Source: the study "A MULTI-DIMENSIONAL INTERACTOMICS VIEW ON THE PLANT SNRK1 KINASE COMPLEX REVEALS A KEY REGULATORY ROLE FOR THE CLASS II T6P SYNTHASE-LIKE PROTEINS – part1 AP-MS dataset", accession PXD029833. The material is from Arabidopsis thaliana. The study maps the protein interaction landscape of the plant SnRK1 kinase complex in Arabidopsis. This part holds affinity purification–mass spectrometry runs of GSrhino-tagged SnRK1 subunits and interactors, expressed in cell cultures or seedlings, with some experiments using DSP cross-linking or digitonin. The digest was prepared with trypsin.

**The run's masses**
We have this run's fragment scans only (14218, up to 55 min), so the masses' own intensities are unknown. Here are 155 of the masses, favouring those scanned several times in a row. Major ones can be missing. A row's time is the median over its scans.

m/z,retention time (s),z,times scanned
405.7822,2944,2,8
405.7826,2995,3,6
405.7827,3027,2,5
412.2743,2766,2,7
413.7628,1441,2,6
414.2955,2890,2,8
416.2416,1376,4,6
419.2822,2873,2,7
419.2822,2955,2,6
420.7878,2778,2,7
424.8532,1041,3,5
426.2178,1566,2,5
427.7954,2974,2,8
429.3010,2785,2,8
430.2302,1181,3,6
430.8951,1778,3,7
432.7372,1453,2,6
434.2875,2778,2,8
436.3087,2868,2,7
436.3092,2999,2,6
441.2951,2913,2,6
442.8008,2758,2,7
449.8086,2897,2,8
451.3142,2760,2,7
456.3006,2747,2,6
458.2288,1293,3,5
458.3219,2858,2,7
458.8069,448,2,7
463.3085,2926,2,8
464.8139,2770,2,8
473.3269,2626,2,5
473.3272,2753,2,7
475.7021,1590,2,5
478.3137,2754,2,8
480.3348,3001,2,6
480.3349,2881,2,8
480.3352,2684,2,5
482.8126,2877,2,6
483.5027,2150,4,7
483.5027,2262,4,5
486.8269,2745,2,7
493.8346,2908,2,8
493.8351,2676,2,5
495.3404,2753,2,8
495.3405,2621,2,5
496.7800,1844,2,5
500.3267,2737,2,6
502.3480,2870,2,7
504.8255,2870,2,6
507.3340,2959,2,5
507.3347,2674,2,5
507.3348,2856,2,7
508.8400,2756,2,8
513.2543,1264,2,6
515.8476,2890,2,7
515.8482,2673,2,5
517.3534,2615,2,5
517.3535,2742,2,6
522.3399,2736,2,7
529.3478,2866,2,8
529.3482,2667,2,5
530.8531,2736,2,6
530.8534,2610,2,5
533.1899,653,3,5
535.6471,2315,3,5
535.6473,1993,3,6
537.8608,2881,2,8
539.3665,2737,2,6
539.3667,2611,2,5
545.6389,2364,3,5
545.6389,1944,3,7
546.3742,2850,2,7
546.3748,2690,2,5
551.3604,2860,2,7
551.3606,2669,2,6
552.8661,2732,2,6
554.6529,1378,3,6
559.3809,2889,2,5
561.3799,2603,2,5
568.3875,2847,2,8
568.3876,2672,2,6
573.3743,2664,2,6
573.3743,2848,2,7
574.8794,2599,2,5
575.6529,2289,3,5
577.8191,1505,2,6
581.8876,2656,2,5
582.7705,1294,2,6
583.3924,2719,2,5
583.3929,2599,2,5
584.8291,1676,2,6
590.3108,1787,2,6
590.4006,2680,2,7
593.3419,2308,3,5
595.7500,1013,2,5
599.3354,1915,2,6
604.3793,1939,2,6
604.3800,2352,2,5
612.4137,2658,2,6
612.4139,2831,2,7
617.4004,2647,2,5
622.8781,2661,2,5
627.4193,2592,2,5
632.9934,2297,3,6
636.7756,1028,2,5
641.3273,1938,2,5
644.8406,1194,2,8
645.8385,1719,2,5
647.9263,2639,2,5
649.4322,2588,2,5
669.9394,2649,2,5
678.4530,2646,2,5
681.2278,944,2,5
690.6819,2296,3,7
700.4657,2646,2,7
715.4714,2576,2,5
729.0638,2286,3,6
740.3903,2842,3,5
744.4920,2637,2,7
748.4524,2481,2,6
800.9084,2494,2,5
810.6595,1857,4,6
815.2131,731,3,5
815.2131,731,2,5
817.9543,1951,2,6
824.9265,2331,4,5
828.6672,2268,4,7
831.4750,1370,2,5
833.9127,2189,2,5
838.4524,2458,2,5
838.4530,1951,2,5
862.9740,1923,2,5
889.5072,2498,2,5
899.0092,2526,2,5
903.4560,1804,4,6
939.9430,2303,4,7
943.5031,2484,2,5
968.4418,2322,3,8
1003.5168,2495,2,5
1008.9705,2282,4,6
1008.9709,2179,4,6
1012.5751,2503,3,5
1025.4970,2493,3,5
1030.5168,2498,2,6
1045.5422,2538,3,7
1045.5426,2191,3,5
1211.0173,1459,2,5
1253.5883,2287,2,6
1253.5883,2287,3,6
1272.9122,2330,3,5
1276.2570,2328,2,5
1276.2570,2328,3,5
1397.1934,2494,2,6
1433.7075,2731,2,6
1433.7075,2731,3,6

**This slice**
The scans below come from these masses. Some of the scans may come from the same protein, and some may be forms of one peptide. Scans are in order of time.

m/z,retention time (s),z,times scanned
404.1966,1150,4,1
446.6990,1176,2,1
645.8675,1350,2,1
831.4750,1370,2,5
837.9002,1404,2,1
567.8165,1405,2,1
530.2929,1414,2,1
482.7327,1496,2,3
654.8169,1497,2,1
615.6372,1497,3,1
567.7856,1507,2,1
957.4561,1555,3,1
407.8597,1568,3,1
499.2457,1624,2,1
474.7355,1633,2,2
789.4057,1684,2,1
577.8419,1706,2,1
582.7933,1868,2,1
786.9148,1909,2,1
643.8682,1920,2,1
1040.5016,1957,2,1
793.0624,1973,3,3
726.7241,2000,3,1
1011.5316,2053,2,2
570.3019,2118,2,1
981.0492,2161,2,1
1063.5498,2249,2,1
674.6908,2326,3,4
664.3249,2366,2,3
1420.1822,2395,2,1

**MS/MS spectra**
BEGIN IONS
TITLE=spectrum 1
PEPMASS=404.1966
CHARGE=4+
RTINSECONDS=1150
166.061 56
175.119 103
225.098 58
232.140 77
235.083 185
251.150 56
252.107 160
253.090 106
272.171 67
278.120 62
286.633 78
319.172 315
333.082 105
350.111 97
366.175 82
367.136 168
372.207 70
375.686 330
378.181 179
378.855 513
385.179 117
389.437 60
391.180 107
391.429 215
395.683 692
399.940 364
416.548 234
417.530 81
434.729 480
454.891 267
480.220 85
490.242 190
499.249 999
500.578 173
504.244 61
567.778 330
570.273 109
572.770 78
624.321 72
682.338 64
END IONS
ID: NHDLHEQR(me)GGHSGR
How sure: fairly high, 85%
Protein: UTP:RNA uridylyltransferase 1 (URT1, O64642)
Marked peaks: 175.119 y1; 232.140 y2; 319.172 y3; 570.273 y6; 434.729 y8 2+; 499.249 y9 2+; 567.778 y10 2+; 378.855 y10 3+; 624.321 y11 2+; 416.548 y11 3+; 454.891 y12 3+; 500.578 y13 3+; 375.686 y13 4+; 252.107 b2; 367.136 b3; 480.220 b4; 490.242 y9-H2O 2+; 235.083 b2-NH3; 350.111 b3-NH3; 399.940 parent-NH3 4+; 225.098 HS internal; 251.150 LH internal; 366.175 HDL internal

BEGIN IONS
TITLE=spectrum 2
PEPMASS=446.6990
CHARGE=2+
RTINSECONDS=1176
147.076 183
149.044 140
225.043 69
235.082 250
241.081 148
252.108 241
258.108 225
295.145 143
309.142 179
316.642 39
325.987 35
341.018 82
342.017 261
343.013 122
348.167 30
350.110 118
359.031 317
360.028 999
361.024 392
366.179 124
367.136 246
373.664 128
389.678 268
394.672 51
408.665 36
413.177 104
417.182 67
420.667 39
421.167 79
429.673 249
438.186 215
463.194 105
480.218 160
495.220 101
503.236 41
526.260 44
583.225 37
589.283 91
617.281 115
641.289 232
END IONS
Relative to scan 1, the neutral mass is about 721.37 Da lighter. Shared peaks include that scan's b2, b3 and b4.
ID: NHDLHEQ
How sure: high, 99%
Protein: UTP:RNA uridylyltransferase 1 (URT1, O64642)
Marked peaks: 147.076 y1; 413.177 y3; 526.260 y4; 641.289 y5; 389.678 y6 2+; 252.108 b2; 367.136 b3; 480.218 b4; 617.281 b5; 309.142 b5 2+; 373.664 b6 2+; 258.108 y2-H2O; 235.082 b2-NH3; 350.110 b3-NH3; 463.194 b4-NH3; 589.283 a5; 438.186 parent-NH3 2+; 366.179 HDL internal; 495.220 DLHE internal; 503.236 HDLH internal

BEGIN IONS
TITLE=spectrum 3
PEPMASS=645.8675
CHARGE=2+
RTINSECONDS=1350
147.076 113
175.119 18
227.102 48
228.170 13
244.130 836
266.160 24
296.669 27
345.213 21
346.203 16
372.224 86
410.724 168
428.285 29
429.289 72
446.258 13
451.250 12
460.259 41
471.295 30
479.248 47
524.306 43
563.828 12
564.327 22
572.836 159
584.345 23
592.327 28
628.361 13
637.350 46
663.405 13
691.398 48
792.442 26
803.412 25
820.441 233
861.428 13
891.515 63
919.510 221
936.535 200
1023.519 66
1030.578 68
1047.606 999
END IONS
ID: RGQHIVEVKPQ
How sure: high, 99%
Protein: Probable alpha,alpha-trehalose-phosphate synthase [UDP-forming] 8 (TPS8, Q0WUI9) (or a close relative)
Marked peaks: 147.076 y1; 244.130 y2; 372.224 y3; 471.295 y4; 479.248 b4; 592.327 b5; 296.669 b5 2+; 691.398 b6; 346.203 b6 2+; 820.441 b7; 410.724 b7 2+; 919.510 b8; 460.259 b8 2+; 1047.606 b9; 524.306 b9 2+; 572.836 b10 2+; 227.102 y2-NH3; 803.412 b7-NH3; 451.250 b8-H2O 2+; 1030.578 b9-NH3; 563.828 b10-H2O 2+; 663.405 a6; 792.442 a7; 891.515 a8; 637.350 parent-NH3 2+; 228.170 VK internal

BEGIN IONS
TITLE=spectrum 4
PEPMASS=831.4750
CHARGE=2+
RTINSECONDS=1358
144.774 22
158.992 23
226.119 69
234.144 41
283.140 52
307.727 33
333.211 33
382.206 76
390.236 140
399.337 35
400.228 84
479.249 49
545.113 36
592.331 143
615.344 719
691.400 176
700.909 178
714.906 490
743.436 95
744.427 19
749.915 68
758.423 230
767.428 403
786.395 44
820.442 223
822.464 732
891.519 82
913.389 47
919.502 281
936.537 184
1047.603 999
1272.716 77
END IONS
Against scan 3, this peptide measures about 371.22 Da heavier. The peaks in common include scan 3's b4, b5, b6, b7, b8 and b9. Shifted by that mass: that scan's y2 to 615.344 (y6 here), y3 to 743.436 (y7 here).
ID: RGQHIVEVKPQGVSK
How sure: high, 99%
Protein: Probable alpha,alpha-trehalose-phosphate synthase [UDP-forming] 8 (TPS8, Q0WUI9) (or a close relative)
Marked peaks: 234.144 y2; 333.211 y3; 390.236 y4; 615.344 y6; 743.436 y7; 479.249 b4; 592.331 b5; 691.400 b6; 820.442 b7; 919.502 b8; 1047.603 b9; 1272.716 b11; 714.906 b13 2+; 758.423 b14 2+; 744.427 y14-H2O 2+; 749.915 b14-NH3 2+; 891.519 a8; 822.464 parent-H2O 2+; 226.119 PQ internal; 283.140 PQG internal; 382.206 PQGV internal

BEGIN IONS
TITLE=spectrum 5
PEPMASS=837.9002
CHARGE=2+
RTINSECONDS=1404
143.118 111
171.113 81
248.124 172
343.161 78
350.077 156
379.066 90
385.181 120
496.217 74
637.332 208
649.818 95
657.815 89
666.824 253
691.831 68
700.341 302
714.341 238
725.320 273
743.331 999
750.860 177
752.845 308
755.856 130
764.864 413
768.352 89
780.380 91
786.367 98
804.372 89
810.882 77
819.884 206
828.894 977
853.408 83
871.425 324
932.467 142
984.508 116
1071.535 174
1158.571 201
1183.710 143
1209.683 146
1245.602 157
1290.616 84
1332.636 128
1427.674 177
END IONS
ID: GLGDSSSSLKPSSSHTQ
How sure: high, 99%
Protein: Probable alpha,alpha-trehalose-phosphate synthase [UDP-forming] 8 (TPS8, Q0WUI9)
Marked peaks: 248.124 y2; 385.181 y3; 743.331 y7; 871.425 y8; 984.508 y9; 1071.535 y10; 1158.571 y11; 1245.602 y12; 1332.636 y13; 666.824 y13 2+; 752.845 y15 2+; 171.113 b2; 343.161 b4; 804.372 b9; 932.467 b10; 1290.616 b14; 1427.674 b15; 714.341 b15 2+; 764.864 b16 2+; 725.320 y7-H2O; 853.408 y8-H2O; 657.815 y13-H2O 2+; 786.367 b9-H2O; 755.856 b16-H2O 2+; 143.118 a2; 828.894 parent-H2O 2+; 496.217 PSSSH internal

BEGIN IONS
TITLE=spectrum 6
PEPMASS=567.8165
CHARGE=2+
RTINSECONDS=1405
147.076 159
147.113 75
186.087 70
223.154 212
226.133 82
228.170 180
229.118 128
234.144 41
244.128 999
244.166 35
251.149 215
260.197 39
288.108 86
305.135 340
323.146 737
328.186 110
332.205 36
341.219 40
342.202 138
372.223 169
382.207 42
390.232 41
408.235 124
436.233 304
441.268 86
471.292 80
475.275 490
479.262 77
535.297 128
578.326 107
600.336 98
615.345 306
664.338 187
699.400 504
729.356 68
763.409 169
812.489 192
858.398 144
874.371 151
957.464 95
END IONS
Compared with scan 3, this peptide measures about 156.10 Da lighter. Shared peaks include that scan's y1, y2, y3 and y4. Moved by the same mass: scan 3's b4 to 323.146 (b3 here), b5 to 436.233 (b4 here), b6 to 535.297 (b5 here), b7 to 664.338 (b6 here), b8 to 763.409 (b7 here).
ID: GQHIVEVKPQ
How sure: high, 99%
Protein: Probable alpha,alpha-trehalose-phosphate synthase [UDP-forming] 8 (TPS8, Q0WUI9) (or a close relative)
Marked peaks: 147.076 y1; 244.128 y2; 372.223 y3; 471.292 y4; 600.336 y5; 699.400 y6; 812.489 y7; 475.275 y8 2+; 186.087 b2; 323.146 b3; 436.233 b4; 535.297 b5; 664.338 b6; 763.409 b7; 382.207 b7 2+; 305.135 b3-H2O; 408.235 a4; 223.154 HI-CO internal; 228.170 VK internal; 229.118 VE internal; 251.149 HI internal; 328.186 VEV internal; 342.202 IVE internal; 441.268 IVEV internal; 479.262 HIVE internal

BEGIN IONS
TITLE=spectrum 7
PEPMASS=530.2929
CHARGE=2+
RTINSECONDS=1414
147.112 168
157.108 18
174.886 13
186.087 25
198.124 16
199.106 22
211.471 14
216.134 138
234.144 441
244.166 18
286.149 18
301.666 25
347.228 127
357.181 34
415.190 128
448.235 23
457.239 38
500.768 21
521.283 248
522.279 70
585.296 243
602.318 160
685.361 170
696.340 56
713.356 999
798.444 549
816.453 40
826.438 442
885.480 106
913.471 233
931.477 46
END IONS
ID: REELGQLSK
How sure: high, 99%
Protein: UTP:RNA uridylyltransferase 1 (URT1, O64642)
Marked peaks: 147.112 y1; 234.144 y2; 347.228 y3; 286.149 b2; 415.190 b3; 585.296 b5; 713.356 b6; 357.181 b6 2+; 826.438 b7; 913.471 b8; 457.239 b8 2+; 216.134 y2-H2O; 448.235 b8-H2O 2+; 685.361 a6; 798.444 a7; 885.480 a8; 521.283 parent-H2O 2+; 186.087 GQ internal

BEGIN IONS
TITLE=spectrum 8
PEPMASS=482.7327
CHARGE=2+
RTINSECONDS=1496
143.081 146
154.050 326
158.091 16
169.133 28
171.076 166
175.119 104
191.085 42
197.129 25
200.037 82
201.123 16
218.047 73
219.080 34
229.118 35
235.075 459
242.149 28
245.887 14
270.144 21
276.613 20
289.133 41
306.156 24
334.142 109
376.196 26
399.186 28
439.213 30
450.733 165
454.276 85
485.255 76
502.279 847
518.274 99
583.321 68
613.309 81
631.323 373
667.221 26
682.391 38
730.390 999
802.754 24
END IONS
ID: SM(ox)VEPVMR
How sure: high, 99%
Protein: Probable alpha,alpha-trehalose-phosphate synthase [UDP-forming] 8 (TPS8, Q0WUI9)
Marked peaks: 175.119 y1; 306.156 y2; 502.279 y4; 631.323 y5; 730.390 y6; 439.213 y7 2+; 235.075 b2; 334.142 b3; 158.091 y1-NH3; 289.133 y2-NH3; 485.255 y4-NH3; 613.309 y5-H2O; 171.076 b2-CH4SO; 270.144 b3-CH4SO; 399.186 b4-CH4SO; 450.733 parent-CH4SO 2+; 169.133 PV-CO internal; 197.129 PV internal; 201.123 VE-CO internal; 229.118 VE internal

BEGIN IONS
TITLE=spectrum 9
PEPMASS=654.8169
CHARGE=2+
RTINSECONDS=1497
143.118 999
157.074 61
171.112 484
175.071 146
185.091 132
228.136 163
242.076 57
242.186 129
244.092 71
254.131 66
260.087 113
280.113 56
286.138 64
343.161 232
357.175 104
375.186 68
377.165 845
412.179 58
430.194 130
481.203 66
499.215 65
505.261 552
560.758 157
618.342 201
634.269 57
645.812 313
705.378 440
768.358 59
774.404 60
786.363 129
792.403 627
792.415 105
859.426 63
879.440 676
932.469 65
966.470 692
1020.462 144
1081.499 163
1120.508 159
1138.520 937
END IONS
Against scan 5, the neutral mass is about 366.17 Da lighter. Shared peaks include that scan's b2, b4 and b10. Shifted by that mass: that scan's y7 to 377.165 (y4 here), y8 to 505.261 (y5 here), y9 to 618.342 (y6 here), y10 to 705.378 (y7 here), y11 to 792.415 (y8 here).
ID: GLGDSSSSLKPSSS
How sure: high, 99%
Protein: Probable alpha,alpha-trehalose-phosphate synthase [UDP-forming] 8 (TPS8, Q0WUI9)
Marked peaks: 280.113 y3; 377.165 y4; 505.261 y5; 618.342 y6; 705.378 y7; 792.415 y8; 879.440 y9; 966.470 y10; 1081.499 y11; 1138.520 y12; 171.112 b2; 228.136 b3; 343.161 b4; 430.194 b5; 932.469 b10; 175.071 y2-H2O; 774.404 y8-H2O; 1120.508 y12-H2O; 560.758 y12-H2O 2+; 412.179 b5-H2O; 499.215 b6-H2O; 786.363 b9-H2O; 143.118 a2; 645.812 parent-H2O 2+; 185.091 PS internal; 242.076 GDS-H2O internal; 242.186 LK internal; 260.087 GDS internal; 286.138 LGD internal; 375.186 SSSL internal

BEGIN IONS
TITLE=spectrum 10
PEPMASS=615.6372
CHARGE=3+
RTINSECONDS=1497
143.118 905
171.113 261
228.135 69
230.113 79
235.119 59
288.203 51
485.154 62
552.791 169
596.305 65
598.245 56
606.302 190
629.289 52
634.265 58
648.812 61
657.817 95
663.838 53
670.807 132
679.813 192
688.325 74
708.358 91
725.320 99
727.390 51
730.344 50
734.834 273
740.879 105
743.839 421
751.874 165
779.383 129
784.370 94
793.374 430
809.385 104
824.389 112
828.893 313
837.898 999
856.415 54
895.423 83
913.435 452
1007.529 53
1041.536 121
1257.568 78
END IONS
Compared with scan 5, this peptide measures about 170.10 Da heavier. Recurring here: that scan's b2. Moved by the same mass, divided by the ion's charge: that scan's y7 to 913.435 (y9 here), y8 to 1041.536 (y10 here), y13 2+ to 751.874 (y15 2+ here), y15 2+ to 837.898 (y17 2+ here).
ID: GLGDSSSSLKPSSSHTQVA
How sure: fairly high, 90%
Protein: Probable alpha,alpha-trehalose-phosphate synthase [UDP-forming] 8 (TPS8, Q0WUI9)
Marked peaks: 913.435 y9; 1041.536 y10; 708.358 y14 2+; 751.874 y15 2+; 809.385 y16 2+; 837.898 y17 2+; 171.113 b2; 228.135 b3; 828.893 b17 2+; 895.423 y9-H2O; 143.118 a2; 230.113 TQ internal

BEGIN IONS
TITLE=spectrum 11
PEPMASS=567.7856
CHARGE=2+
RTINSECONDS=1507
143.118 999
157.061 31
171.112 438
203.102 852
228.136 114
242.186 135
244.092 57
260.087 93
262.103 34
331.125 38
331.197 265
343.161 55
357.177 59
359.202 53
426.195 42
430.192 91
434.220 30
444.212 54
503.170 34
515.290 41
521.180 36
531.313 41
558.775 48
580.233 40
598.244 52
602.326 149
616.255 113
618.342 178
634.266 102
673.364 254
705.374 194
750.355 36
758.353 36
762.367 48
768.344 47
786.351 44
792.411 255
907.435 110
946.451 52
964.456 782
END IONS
Compared with scan 9, the neutral mass is about 174.06 Da lighter. Shared peaks include that scan's b2, b3, b4 and b5. Moved by the same mass: that scan's y4 to 203.102 (y2 here), y5 to 331.197 (y3 here), y7 to 531.313 (y5 here), y8 to 618.342 (y6 here), y9 to 705.374 (y7 here).
ID: GLGDSSSSLKPS
How sure: high, 99%
Protein: Probable alpha,alpha-trehalose-phosphate synthase [UDP-forming] 8 (TPS8, Q0WUI9)
Marked peaks: 203.102 y2; 331.197 y3; 531.313 y5; 618.342 y6; 705.374 y7; 792.411 y8; 907.435 y9; 964.456 y10; 171.112 b2; 228.136 b3; 343.161 b4; 430.192 b5; 946.451 y10-H2O; 143.118 a2; 558.775 parent-H2O 2+; 242.186 LK internal; 244.092 SSS-H2O internal; 260.087 GDS internal; 262.103 SSS internal

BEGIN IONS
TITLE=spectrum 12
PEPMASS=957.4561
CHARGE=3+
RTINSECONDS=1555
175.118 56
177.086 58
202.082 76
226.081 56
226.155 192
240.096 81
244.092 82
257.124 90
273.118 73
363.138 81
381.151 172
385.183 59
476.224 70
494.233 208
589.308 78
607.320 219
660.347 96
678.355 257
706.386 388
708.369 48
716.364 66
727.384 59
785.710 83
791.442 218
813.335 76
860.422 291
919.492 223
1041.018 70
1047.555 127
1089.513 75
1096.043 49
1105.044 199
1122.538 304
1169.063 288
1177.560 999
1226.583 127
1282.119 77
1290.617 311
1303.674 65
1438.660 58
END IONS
ID: ENHLLALQQQQQQQQHQQQNENSA
How sure: high, 99%
Protein: GBF-interacting protein 1 N-terminal domain-containing protein (At1g29370, A0A178WAI2)
Marked peaks: 177.086 y2; 244.092 b2; 381.151 b3; 494.233 b4; 607.320 b5; 678.355 b6; 791.442 b7; 919.492 b8; 1047.555 b9; 1303.674 b11; 716.364 b12 2+; 1041.018 b17 2+; 1105.044 b18 2+; 1169.063 b19 2+; 1290.617 b21 2+; 273.118 y3-H2O; 226.081 b2-H2O; 363.138 b3-H2O; 476.224 b4-H2O; 589.308 b5-H2O; 660.347 b6-H2O; 1096.043 b18-H2O 2+; 202.082 NS internal; 257.124 QQ internal; 385.183 QQQ internal

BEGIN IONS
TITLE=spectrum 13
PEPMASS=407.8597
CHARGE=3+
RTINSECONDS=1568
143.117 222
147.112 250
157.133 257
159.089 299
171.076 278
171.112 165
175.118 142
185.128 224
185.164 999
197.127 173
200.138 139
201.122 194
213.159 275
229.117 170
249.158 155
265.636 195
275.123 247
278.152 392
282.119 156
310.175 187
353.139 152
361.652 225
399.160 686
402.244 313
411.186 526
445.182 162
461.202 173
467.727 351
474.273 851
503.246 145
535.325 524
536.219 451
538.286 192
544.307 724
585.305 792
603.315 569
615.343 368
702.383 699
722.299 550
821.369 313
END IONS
ID: ESALVWHHQD
How sure: high, 99%
Protein: Probable alpha,alpha-trehalose-phosphate synthase [UDP-forming] 8 (TPS8, Q0WUI9) (or a close relative)
Marked peaks: 399.160 y3; 536.219 y4; 722.299 y5; 361.652 y5 2+; 821.369 y6; 411.186 y6 2+; 467.727 y7 2+; 503.246 y8 2+; 353.139 y5-NH3 2+; 461.202 WHH internal

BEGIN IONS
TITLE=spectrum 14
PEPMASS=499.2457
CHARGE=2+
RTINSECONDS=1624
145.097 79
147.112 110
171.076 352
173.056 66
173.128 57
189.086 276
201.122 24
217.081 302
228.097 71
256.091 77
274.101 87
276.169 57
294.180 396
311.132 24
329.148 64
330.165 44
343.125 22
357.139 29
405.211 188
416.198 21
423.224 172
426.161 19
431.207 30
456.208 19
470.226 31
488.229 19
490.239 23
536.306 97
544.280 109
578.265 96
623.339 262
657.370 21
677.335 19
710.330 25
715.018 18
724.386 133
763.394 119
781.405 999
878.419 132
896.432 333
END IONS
ID: TDGTSIEFK
How sure: high, 99%
Protein: Probable alpha,alpha-trehalose-phosphate synthase [UDP-forming] 8 (TPS8, Q0WUI9)
Marked peaks: 147.112 y1; 294.180 y2; 423.224 y3; 536.306 y4; 623.339 y5; 724.386 y6; 781.405 y7; 896.432 y8; 217.081 b2; 274.101 b3; 276.169 y2-H2O; 405.211 y3-H2O; 763.394 y7-H2O; 878.419 y8-H2O; 256.091 b3-H2O; 357.139 b4-H2O; 189.086 a2; 490.239 parent-H2O 2+; 173.056 DG internal; 173.128 SI-CO internal; 201.122 SI internal; 330.165 SIE internal

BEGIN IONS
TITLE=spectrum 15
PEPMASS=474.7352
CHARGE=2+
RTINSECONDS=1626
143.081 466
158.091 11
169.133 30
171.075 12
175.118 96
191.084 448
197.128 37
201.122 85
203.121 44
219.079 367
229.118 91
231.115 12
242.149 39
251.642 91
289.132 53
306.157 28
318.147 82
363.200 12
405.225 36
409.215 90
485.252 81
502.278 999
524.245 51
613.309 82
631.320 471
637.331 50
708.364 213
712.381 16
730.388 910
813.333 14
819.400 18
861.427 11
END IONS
Against scan 8, the neutral mass is about 16.00 Da lighter. The peaks in common include that scan's y1, y2, y4, y5 and y6. Moved by the same mass: that scan's b2 to 219.079, b3 to 318.147.
ID: SMVEPVMR
How sure: high, 99%
Protein: Probable alpha,alpha-trehalose-phosphate synthase [UDP-forming] 8 (TPS8, Q0WUI9)
Marked peaks: 175.118 y1; 306.157 y2; 405.225 y3; 502.278 y4; 251.642 y4 2+; 631.320 y5; 730.388 y6; 861.427 y7; 219.079 b2; 318.147 b3; 158.091 y1-NH3; 289.132 y2-NH3; 485.252 y4-NH3; 613.309 y5-H2O; 712.381 y6-H2O; 191.084 a2; 169.133 PV-CO internal; 197.128 PV internal; 201.122 VE-CO internal; 203.121 MV-CO internal; 229.118 VE internal; 231.115 MV internal

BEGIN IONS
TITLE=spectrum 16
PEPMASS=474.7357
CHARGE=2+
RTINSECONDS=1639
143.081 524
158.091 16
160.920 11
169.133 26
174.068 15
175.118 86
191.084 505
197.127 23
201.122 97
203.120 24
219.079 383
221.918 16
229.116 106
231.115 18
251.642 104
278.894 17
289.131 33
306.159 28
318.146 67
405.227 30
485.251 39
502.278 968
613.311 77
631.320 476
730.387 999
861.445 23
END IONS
The same precursor as scan 15 and at about the same time. The peaks in common include that scan's b3, y1, y2, y3, y4, y4 2+, y5 and y6.
ID: SMVEPVMR
How sure: high, 99%
Protein: Probable alpha,alpha-trehalose-phosphate synthase [UDP-forming] 8 (TPS8, Q0WUI9)
Marked peaks: 175.118 y1; 306.159 y2; 405.227 y3; 502.278 y4; 251.642 y4 2+; 631.320 y5; 730.387 y6; 219.079 b2; 318.146 b3; 158.091 y1-NH3; 289.131 y2-NH3; 485.251 y4-NH3; 613.311 y5-H2O; 191.084 a2; 169.133 PV-CO internal; 197.127 PV internal; 201.122 VE-CO internal; 203.120 MV-CO internal; 229.116 VE internal; 231.115 MV internal

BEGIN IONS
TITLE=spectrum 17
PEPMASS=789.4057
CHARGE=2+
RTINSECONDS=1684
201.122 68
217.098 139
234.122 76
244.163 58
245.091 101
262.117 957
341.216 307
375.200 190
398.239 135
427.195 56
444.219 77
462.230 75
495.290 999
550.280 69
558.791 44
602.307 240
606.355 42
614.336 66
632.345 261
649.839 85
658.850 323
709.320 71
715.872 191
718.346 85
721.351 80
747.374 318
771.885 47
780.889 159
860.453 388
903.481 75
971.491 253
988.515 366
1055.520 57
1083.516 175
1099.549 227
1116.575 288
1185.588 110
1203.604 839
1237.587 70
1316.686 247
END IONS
ID: FNLSQQIDHPGPPK
How sure: high, 99%
Protein: UTP:RNA uridylyltransferase 1 (URT1, O64642)
Marked peaks: 244.163 y2; 341.216 y3; 398.239 y4; 495.290 y5; 632.345 y6; 747.374 y7; 860.453 y8; 988.515 y9; 1116.575 y10; 558.791 y10 2+; 1203.604 y11; 602.307 y11 2+; 1316.686 y12; 658.850 y12 2+; 715.872 y13 2+; 262.117 b2; 375.200 b3; 462.230 b4; 718.346 b6; 1083.516 b9; 1237.587 b11; 971.491 y9-NH3; 1099.549 y10-NH3; 550.280 y10-NH3 2+; 1185.588 y11-H2O; 649.839 y12-H2O 2+; 245.091 b2-NH3; 444.219 b4-H2O; 234.122 a2; 1055.520 a9; 780.889 parent-NH3 2+; 201.122 LS internal

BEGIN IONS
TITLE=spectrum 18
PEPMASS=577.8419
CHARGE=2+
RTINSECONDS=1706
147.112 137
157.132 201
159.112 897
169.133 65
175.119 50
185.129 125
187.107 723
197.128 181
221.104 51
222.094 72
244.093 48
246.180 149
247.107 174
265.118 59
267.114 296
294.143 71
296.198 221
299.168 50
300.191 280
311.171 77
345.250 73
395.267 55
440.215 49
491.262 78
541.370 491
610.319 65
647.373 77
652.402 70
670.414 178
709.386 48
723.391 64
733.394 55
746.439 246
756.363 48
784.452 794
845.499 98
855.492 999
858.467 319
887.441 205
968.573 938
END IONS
ID: SVLANEPVVVK
How sure: high, 99%
Protein: Probable alpha,alpha-trehalose-phosphate synthase [UDP-forming] 8 (TPS8, Q0WUI9) (or a close relative)
Marked peaks: 147.112 y1; 246.180 y2; 345.250 y3; 541.370 y5; 670.414 y6; 784.452 y7; 855.492 y8; 968.573 y9; 187.107 b2; 300.191 b3; 652.402 y6-H2O; 159.112 a2; 157.132 LA-CO internal; 169.133 PV-CO internal; 185.129 LA internal; 197.128 PV internal; 244.093 NE internal; 296.198 PVV internal; 299.168 LAN internal; 395.267 PVVV internal; 440.215 NEPV internal

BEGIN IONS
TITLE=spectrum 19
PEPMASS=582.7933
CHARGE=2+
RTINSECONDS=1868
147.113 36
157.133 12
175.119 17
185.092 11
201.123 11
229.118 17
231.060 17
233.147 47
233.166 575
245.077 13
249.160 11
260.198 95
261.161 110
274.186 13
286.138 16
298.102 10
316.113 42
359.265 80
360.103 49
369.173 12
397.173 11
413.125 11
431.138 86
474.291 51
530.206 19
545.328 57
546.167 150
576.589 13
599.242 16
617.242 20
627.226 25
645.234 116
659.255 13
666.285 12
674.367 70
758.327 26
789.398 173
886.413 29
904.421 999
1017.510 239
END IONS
ID: FLDDEADVLK
How sure: high, 99%
Protein: Probable alpha,alpha-trehalose-phosphate synthase [UDP-forming] 8 (TPS8, Q0WUI9)
Marked peaks: 147.113 y1; 260.198 y2; 359.265 y3; 474.291 y4; 545.328 y5; 674.367 y6; 789.398 y7; 904.421 y8; 1017.510 y9; 261.161 b2; 886.413 y8-H2O; 233.166 a2; 201.123 LD-CO internal; 229.118 LD internal; 231.060 DD internal; 245.077 DE internal; 286.138 ADV internal; 298.102 DEA-H2O internal; 316.113 DEA internal; 360.103 DDE internal; 431.138 DDEA internal

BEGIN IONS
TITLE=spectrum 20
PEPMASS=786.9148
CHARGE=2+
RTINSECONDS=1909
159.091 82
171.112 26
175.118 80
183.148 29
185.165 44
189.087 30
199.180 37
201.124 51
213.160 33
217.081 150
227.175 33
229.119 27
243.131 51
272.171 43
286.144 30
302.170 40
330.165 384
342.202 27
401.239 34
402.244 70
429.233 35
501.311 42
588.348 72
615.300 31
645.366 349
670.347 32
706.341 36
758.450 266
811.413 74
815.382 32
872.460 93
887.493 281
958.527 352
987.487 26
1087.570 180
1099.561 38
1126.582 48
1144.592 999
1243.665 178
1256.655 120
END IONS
ID: TDLVGEAELGSVVQR
How sure: high, 99%
Protein: CobW C-terminal domain-containing protein (At1g80480, A0A654ESB2)
Marked peaks: 175.118 y1; 402.244 y3; 501.311 y4; 588.348 y5; 645.366 y6; 758.450 y7; 887.493 y8; 958.527 y9; 1087.570 y10; 1144.592 y11; 1243.665 y12; 217.081 b2; 330.165 b3; 429.233 b4; 615.300 b6; 815.382 b8; 1126.582 y11-H2O; 189.087 a2; 302.170 a3; 401.239 a4; 171.112 LG internal; 185.165 LV-CO internal; 201.124 DL-CO internal; 213.160 LV internal; 229.119 DL internal; 243.131 EL internal

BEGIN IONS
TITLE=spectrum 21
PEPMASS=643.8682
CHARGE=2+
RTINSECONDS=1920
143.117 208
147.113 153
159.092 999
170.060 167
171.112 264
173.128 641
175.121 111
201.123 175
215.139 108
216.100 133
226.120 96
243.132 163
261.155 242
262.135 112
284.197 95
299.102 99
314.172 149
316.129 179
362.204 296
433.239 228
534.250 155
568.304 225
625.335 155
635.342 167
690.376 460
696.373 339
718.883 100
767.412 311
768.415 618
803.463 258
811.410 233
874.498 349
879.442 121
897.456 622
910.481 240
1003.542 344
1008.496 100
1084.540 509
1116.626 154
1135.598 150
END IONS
ID: AVIEALGSALTNK
How sure: high, 99%
Protein: Serine hydroxymethyltransferase 4 (SHM4, O23254)
Marked peaks: 147.113 y1; 261.155 y2; 362.204 y3; 690.376 y7; 803.463 y8; 874.498 y9; 1003.542 y10; 1116.626 y11; 171.112 b2; 284.197 b3; 143.117 a2; 314.172 IEA internal

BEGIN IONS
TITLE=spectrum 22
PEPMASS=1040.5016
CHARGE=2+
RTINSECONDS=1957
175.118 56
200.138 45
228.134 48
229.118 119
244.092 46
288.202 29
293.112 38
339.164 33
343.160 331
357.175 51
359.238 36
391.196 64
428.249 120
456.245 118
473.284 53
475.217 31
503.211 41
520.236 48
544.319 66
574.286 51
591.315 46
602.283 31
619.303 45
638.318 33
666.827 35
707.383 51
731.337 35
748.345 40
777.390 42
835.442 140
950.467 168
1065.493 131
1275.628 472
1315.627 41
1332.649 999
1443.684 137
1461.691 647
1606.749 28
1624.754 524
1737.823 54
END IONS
ID: VENLYEGPLDDQYANAIR
How sure: high, 99%
Protein: Elongation factor 2 (LOS1, Q9ASR1)
Marked peaks: 175.118 y1; 288.202 y2; 359.238 y3; 473.284 y4; 544.319 y5; 707.383 y6; 835.442 y7; 950.467 y8; 1065.493 y9; 1275.628 y11; 638.318 y11 2+; 1332.649 y12; 666.827 y12 2+; 1461.691 y13; 1624.754 y14; 1737.823 y15; 229.118 b2; 343.160 b3; 456.245 b4; 619.303 b5; 748.345 b6; 1315.627 y12-NH3; 1443.684 y13-H2O; 1606.749 y14-H2O; 602.283 b5-NH3; 428.249 a4; 591.315 a5; 200.138 NL-CO internal; 228.134 NL internal; 244.092 EN internal; 293.112 YE internal; 339.164 ENL-H2O internal; 357.175 ENL internal; 391.196 NLY internal; 520.236 ENLY internal

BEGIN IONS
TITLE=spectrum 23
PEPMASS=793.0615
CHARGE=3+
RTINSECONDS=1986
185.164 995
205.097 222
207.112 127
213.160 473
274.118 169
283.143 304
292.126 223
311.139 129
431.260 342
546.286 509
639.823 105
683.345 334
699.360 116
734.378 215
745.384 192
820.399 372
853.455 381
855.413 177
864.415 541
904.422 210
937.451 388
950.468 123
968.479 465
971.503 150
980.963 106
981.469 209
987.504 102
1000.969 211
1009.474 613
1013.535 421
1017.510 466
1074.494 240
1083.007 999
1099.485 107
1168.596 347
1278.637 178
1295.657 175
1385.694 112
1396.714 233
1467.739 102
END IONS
ID: LVFGSFSGDATQSLNGLHN(deam)GNLK
How sure: high, 98%
Protein: UTP:RNA uridylyltransferase 1 (URT1, O64642)
Marked peaks: 431.260 y4; 546.286 y5; 683.345 y6; 853.455 y8; 1295.657 y12; 1396.714 y13; 1467.739 y14; 734.378 y14 2+; 820.399 y16 2+; 937.451 y18 2+; 980.963 y19 2+; 1009.474 y20 2+; 1083.007 y21 2+; 213.160 b2; 981.469 b10; 950.468 y9-NH3; 1278.637 y12-NH3; 639.823 y12-NH3 2+; 855.413 y17-NH3 2+; 1000.969 y20-NH3 2+; 1074.494 y21-NH3 2+; 185.164 a2; 205.097 FG internal; 274.118 FGS-H2O internal; 292.126 FGS internal

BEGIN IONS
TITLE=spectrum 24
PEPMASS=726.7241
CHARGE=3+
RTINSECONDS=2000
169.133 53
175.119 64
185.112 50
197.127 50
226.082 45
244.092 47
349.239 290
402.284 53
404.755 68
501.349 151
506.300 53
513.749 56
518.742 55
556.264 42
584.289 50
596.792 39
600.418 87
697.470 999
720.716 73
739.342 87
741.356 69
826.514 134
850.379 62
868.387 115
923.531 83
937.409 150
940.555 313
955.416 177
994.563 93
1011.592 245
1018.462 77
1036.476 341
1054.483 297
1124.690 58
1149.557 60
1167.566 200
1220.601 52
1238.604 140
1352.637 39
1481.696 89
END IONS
ID: EMLDHLESVLANEPVVVKR
How sure: high, 99%
Protein: Probable alpha,alpha-trehalose-phosphate synthase [UDP-forming] 8 (TPS8, Q0WUI9)
Marked peaks: 175.119 y1; 402.284 y3; 501.349 y4; 600.418 y5; 697.470 y6; 349.239 y6 2+; 826.514 y7; 940.555 y8; 1011.592 y9; 506.300 y9 2+; 739.342 b6; 868.387 b7; 955.416 b8; 1054.483 b9; 1167.566 b10; 584.289 b10 2+; 1238.604 b11; 1352.637 b12; 1481.696 b13; 741.356 b13 2+; 404.755 y7-H2O 2+; 923.531 y8-NH3; 994.563 y9-NH3; 850.379 b7-H2O; 937.409 b8-H2O; 1036.476 b9-H2O; 518.742 b9-H2O 2+; 1149.557 b10-H2O; 1220.601 b11-H2O; 720.716 parent-H2O 3+; 169.133 PV-CO internal; 197.127 PV internal; 226.082 NE-H2O internal; 244.092 NE internal

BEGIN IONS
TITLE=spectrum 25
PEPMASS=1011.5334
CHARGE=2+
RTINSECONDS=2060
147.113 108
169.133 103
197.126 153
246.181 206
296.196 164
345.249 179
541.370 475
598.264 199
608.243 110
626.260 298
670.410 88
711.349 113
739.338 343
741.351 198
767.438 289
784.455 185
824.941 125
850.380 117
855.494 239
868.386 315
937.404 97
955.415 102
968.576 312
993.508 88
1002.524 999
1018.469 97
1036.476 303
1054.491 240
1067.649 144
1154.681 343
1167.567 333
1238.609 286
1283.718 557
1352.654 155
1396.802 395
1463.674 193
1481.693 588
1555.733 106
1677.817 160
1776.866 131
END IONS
Against scan 24, the neutral mass is about 156.10 Da lighter. The peaks in common include that scan's b7, b8, b9, b10, b11, b12, b13 and b13 2+. Moved by the same mass: scan 24's y3 to 246.181 (y2 here), y4 to 345.249 (y3 here), y6 to 541.370 (y5 here), y7 to 670.410 (y6 here), y8 to 784.455 (y7 here).
ID: EMLDHLESVLANEPVVVK
How sure: high, 99%
Protein: Probable alpha,alpha-trehalose-phosphate synthase [UDP-forming] 8 (TPS8, Q0WUI9)
Marked peaks: 147.113 y1; 246.181 y2; 345.249 y3; 541.370 y5; 670.410 y6; 784.455 y7; 855.494 y8; 968.576 y9; 1067.649 y10; 1154.681 y11; 1283.718 y12; 1396.802 y13; 767.438 y14 2+; 824.941 y15 2+; 626.260 b5; 739.338 b6; 868.386 b7; 955.415 b8; 1054.491 b9; 1167.567 b10; 1238.609 b11; 1352.654 b12; 1481.693 b13; 741.351 b13 2+; 1677.817 b15; 1776.866 b16; 608.243 b5-H2O; 850.380 b7-H2O; 937.404 b8-H2O; 1036.476 b9-H2O; 1463.674 b13-H2O; 598.264 a5; 711.349 a6; 1002.524 parent-H2O 2+; 169.133 PV-CO internal; 197.126 PV internal; 296.196 PVV internal

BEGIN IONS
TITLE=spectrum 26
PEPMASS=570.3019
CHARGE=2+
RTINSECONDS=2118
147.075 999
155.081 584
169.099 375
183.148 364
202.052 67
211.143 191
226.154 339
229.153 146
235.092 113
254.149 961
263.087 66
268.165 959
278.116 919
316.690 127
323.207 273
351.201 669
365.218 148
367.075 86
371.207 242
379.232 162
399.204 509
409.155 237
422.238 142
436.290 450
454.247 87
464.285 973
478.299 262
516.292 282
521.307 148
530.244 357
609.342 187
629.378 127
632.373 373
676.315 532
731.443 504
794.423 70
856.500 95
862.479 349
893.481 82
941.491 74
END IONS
ID: PGVPIPAVMMQ
How sure: high, 99%
Protein: Uncharacterized protein (At2g45520, A0A178VWY9)
Marked peaks: 147.075 y1; 278.116 y2; 409.155 y3; 676.315 y6; 155.081 b2; 254.149 b3; 351.201 b4; 464.285 b5; 632.373 b7; 731.443 b8; 862.479 b9; 226.154 a3; 323.207 a4; 436.290 a5; 183.148 PI-CO internal; 211.143 PI internal; 235.092 MM-CO internal; 263.087 MM internal; 268.165 PAV internal; 379.232 PIPA internal; 399.204 PAVM internal; 478.299 PIPAV internal; 530.244 PAVMM internal; 609.342 PIPAVM internal

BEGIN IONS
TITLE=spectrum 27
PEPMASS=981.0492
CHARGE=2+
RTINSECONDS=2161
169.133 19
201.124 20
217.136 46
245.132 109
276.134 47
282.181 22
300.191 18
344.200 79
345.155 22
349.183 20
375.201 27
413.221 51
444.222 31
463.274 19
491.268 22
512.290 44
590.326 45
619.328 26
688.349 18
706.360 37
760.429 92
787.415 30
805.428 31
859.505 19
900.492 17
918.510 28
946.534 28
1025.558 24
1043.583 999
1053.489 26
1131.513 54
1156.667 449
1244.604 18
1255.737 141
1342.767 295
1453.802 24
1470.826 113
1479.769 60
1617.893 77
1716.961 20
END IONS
ID: LMVFQSVLPSVGIGALSSR
How sure: high, 99%
Protein: Protein transport protein SEC24 B (SEC24B, Q9M291)
Marked peaks: 349.183 y3; 590.326 y6; 760.429 y8; 859.505 y9; 946.534 y10; 1043.583 y11; 1156.667 y12; 1255.737 y13; 1342.767 y14; 1470.826 y15; 1617.893 y16; 1716.961 y17; 245.132 b2; 344.200 b3; 491.268 b4; 619.328 b5; 706.360 b6; 805.428 b7; 918.510 b8; 1453.802 y15-NH3; 688.349 b6-H2O; 787.415 b7-H2O; 900.492 b8-H2O; 217.136 a2; 463.274 a4; 201.124 LS internal; 276.134 FQ internal; 282.181 SVL-H2O internal; 300.191 SVL internal; 375.201 VFQ internal

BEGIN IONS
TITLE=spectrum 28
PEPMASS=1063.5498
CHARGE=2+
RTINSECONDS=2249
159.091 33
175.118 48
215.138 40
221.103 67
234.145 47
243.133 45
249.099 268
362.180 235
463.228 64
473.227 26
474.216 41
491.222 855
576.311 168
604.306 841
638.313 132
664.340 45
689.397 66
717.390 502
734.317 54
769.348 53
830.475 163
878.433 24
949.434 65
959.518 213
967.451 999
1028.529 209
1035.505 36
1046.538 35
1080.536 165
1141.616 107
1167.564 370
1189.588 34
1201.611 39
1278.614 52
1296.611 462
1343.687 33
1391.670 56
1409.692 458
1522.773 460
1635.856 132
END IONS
ID: (pyro)-QHLEILLESIPTMFQESK
How sure: high, 99%
Protein: Protein transport protein SEC24 B (SEC24B, Q9M291)
Marked peaks: 234.145 y2; 638.313 y5; 769.348 y6; 967.451 y8; 1080.536 y9; 1167.564 y10; 1296.611 y11; 1409.692 y12; 1522.773 y13; 249.099 b2; 362.180 b3; 491.222 b4; 604.306 b5; 717.390 b6; 830.475 b7; 959.518 b8; 1046.538 b9; 1635.856 b14; 473.227 y4-H2O; 474.216 y4-NH3; 949.434 y8-H2O; 1391.670 y12-H2O; 1028.529 b9-H2O; 1141.616 b10-H2O; 221.103 a2; 463.228 a4; 576.311 a5; 689.397 a6; 215.138 LE-CO internal; 243.133 LE internal; 734.317 PTMFQE internal

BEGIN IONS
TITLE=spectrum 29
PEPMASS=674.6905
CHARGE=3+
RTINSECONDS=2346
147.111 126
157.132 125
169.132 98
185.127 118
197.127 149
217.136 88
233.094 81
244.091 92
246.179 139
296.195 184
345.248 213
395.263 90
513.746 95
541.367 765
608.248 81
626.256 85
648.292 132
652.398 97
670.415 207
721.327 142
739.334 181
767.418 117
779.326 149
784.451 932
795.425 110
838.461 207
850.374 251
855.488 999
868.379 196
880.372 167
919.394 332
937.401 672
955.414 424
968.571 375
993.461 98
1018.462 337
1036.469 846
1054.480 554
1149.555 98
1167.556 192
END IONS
Same neutral mass as scan 25, at another charge, but 5 min later. Shared peaks include scan 25's y1, y2, y3, y5, y6, y7, y8 and y9.
ID: EMLDHLESVLANEPVVVK
How sure: high, 99%
Protein: Probable alpha,alpha-trehalose-phosphate synthase [UDP-forming] 8 (TPS8, Q0WUI9)
Marked peaks: 147.111 y1; 246.179 y2; 345.248 y3; 541.367 y5; 670.415 y6; 784.451 y7; 855.488 y8; 968.571 y9; 626.256 b5; 739.334 b6; 868.379 b7; 955.414 b8; 1054.480 b9; 1167.556 b10; 652.398 y6-H2O; 767.418 y7-NH3; 838.461 y8-NH3; 608.248 b5-H2O; 721.327 b6-H2O; 850.374 b7-H2O; 937.401 b8-H2O; 1036.469 b9-H2O; 1149.555 b10-H2O; 233.094 a2; 157.132 LA-CO internal; 169.132 PV-CO internal; 185.127 LA internal; 197.127 PV internal; 244.091 NE internal; 296.195 PVV internal; 395.263 PVVV internal

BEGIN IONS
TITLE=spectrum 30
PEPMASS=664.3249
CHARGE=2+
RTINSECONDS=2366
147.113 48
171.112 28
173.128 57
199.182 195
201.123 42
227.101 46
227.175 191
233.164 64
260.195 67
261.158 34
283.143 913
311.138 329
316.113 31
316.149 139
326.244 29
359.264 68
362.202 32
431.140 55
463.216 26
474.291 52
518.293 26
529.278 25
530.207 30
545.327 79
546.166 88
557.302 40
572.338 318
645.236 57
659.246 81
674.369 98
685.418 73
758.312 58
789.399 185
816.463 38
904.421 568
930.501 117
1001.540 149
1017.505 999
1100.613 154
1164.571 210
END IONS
Relative to scan 19, this peptide measures about 163.06 Da heavier. Recurring here: scan 19's y2, y3, y4, y5, y6, y7, y8 and y9.
ID: YFLDDEADVLK
How sure: high, 99%
Protein: Probable alpha,alpha-trehalose-phosphate synthase [UDP-forming] 8 (TPS8, Q0WUI9)
Marked peaks: 147.113 y1; 260.195 y2; 359.264 y3; 474.291 y4; 545.327 y5; 674.369 y6; 789.399 y7; 904.421 y8; 1017.505 y9; 1164.571 y10; 311.138 b2; 283.143 a2; 233.164 FL-CO internal; 261.158 FL internal; 316.113 DEA internal; 431.140 DDEA internal
Likely co-fragmented peptide: IIVANMLPLQSK/2 at m/z 663.89, with 227.175 b2; 326.244 b3; 362.202 y3; 572.338 y5; 685.418 y6; 816.463 y7; 930.501 y8; 1001.540 y9; 1100.613 y10

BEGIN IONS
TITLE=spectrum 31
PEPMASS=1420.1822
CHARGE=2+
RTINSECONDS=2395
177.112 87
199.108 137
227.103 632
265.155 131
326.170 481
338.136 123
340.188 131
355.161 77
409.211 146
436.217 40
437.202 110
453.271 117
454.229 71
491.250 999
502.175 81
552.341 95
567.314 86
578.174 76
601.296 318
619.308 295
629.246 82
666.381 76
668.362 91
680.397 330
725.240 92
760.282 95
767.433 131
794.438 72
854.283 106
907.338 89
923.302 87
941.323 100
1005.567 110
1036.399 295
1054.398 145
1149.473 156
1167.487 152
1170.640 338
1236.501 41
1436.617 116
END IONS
ID: SDEDMFESILSTVTNPELLVQPEVF
How sure: fairly high, 90%
Protein: Probable alpha,alpha-trehalose-phosphate synthase [UDP-forming] 8 (TPS8, Q0WUI9)
Marked peaks: 265.155 y2; 491.250 y4; 619.308 y5; 1170.640 y10; 578.174 b5; 725.240 b6; 854.283 b7; 941.323 b8; 1054.398 b9; 1167.487 b10; 601.296 y5-H2O; 923.302 b8-H2O; 1036.399 b9-H2O; 1149.473 b10-H2O; 1236.501 b11-H2O; 1436.617 b13-H2O; 199.108 PE-CO internal; 227.103 PE internal; 326.170 PEV internal; 340.188 PEL internal; 355.161 QPE internal; 453.271 PELL internal; 454.229 NPEL internal; 552.341 PELLV internal; 680.397 PELLVQ internal

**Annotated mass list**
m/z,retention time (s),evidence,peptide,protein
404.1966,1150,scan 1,NHDLHEQR(me)GGHSGR,URT1
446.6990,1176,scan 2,NHDLHEQ,URT1
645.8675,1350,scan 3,RGQHIVEVKPQ,TPS8 (or a close relative)
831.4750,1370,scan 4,RGQHIVEVKPQGVSK,TPS8 (or a close relative)
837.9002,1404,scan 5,GLGDSSSSLKPSSSHTQ,TPS8
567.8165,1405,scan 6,GQHIVEVKPQ,TPS8 (or a close relative)
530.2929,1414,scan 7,REELGQLSK,URT1
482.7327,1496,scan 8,SM(ox)VEPVMR,TPS8
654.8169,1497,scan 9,GLGDSSSSLKPSSS,TPS8
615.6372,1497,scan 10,GLGDSSSSLKPSSSHTQVA,TPS8
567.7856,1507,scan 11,GLGDSSSSLKPS,TPS8
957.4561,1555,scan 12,ENHLLALQQQQQQQQHQQQNENSA,GBF-interacting protein 1 N-terminal domain-containing protein (A0A178WAI2)
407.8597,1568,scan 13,ESALVWHHQD,TPS8 (or a close relative)
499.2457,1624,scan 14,TDGTSIEFK,TPS8
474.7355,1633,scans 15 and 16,SMVEPVMR,TPS8
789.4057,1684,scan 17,FNLSQQIDHPGPPK,URT1
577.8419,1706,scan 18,SVLANEPVVVK,TPS8 (or a close relative)
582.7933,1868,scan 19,FLDDEADVLK,TPS8
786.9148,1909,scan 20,TDLVGEAELGSVVQR,CobW C-terminal domain-containing protein (A0A654ESB2)
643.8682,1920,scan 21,AVIEALGSALTNK,SHM4
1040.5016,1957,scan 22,VENLYEGPLDDQYANAIR,LOS1
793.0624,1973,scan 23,LVFGSFSGDATQSLNGLHN(deam)GNLK,URT1
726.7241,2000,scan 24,EMLDHLESVLANEPVVVKR,TPS8
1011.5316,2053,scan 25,EMLDHLESVLANEPVVVK,TPS8
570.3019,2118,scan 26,PGVPIPAVMMQ,Uncharacterized protein (A0A178VWY9)
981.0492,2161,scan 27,LMVFQSVLPSVGIGALSSR,SEC24B
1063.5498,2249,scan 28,(pyro)-QHLEILLESIPTMFQESK,SEC24B
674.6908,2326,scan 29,EMLDHLESVLANEPVVVK,TPS8
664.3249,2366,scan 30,YFLDDEADVLK,TPS8
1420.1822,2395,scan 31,SDEDMFESILSTVTNPELLVQPEVF,TPS8

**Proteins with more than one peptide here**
- Scans 1, 2, 7, 17 and 23: 5 peptides of UTP:RNA uridylyltransferase 1 (URT1, O64642). These scans cover residues 155-177, 208-221, 304-317 and 347-355 of its 764 residues.
- Scans 3, 4, 5, 6, 8, 9, 10, 11, 13, 14, 15, 16, 18, 19, 24, 25, 29, 30 and 31: 16 peptides of Probable alpha,alpha-trehalose-phosphate synthase [UDP-forming] 8 (TPS8, Q0WUI9). These scans cover residues 678-685, 691-709, 721-753, 782-806, 819-829 and 833-851 of its 856 residues. 5 of the peptides could also come from a close relative.
- Scans 27 and 28: 2 peptides of Protein transport protein SEC24 B (SEC24B, Q9M291). These scans cover residues 597-614 and 638-656 of its 1096 residues.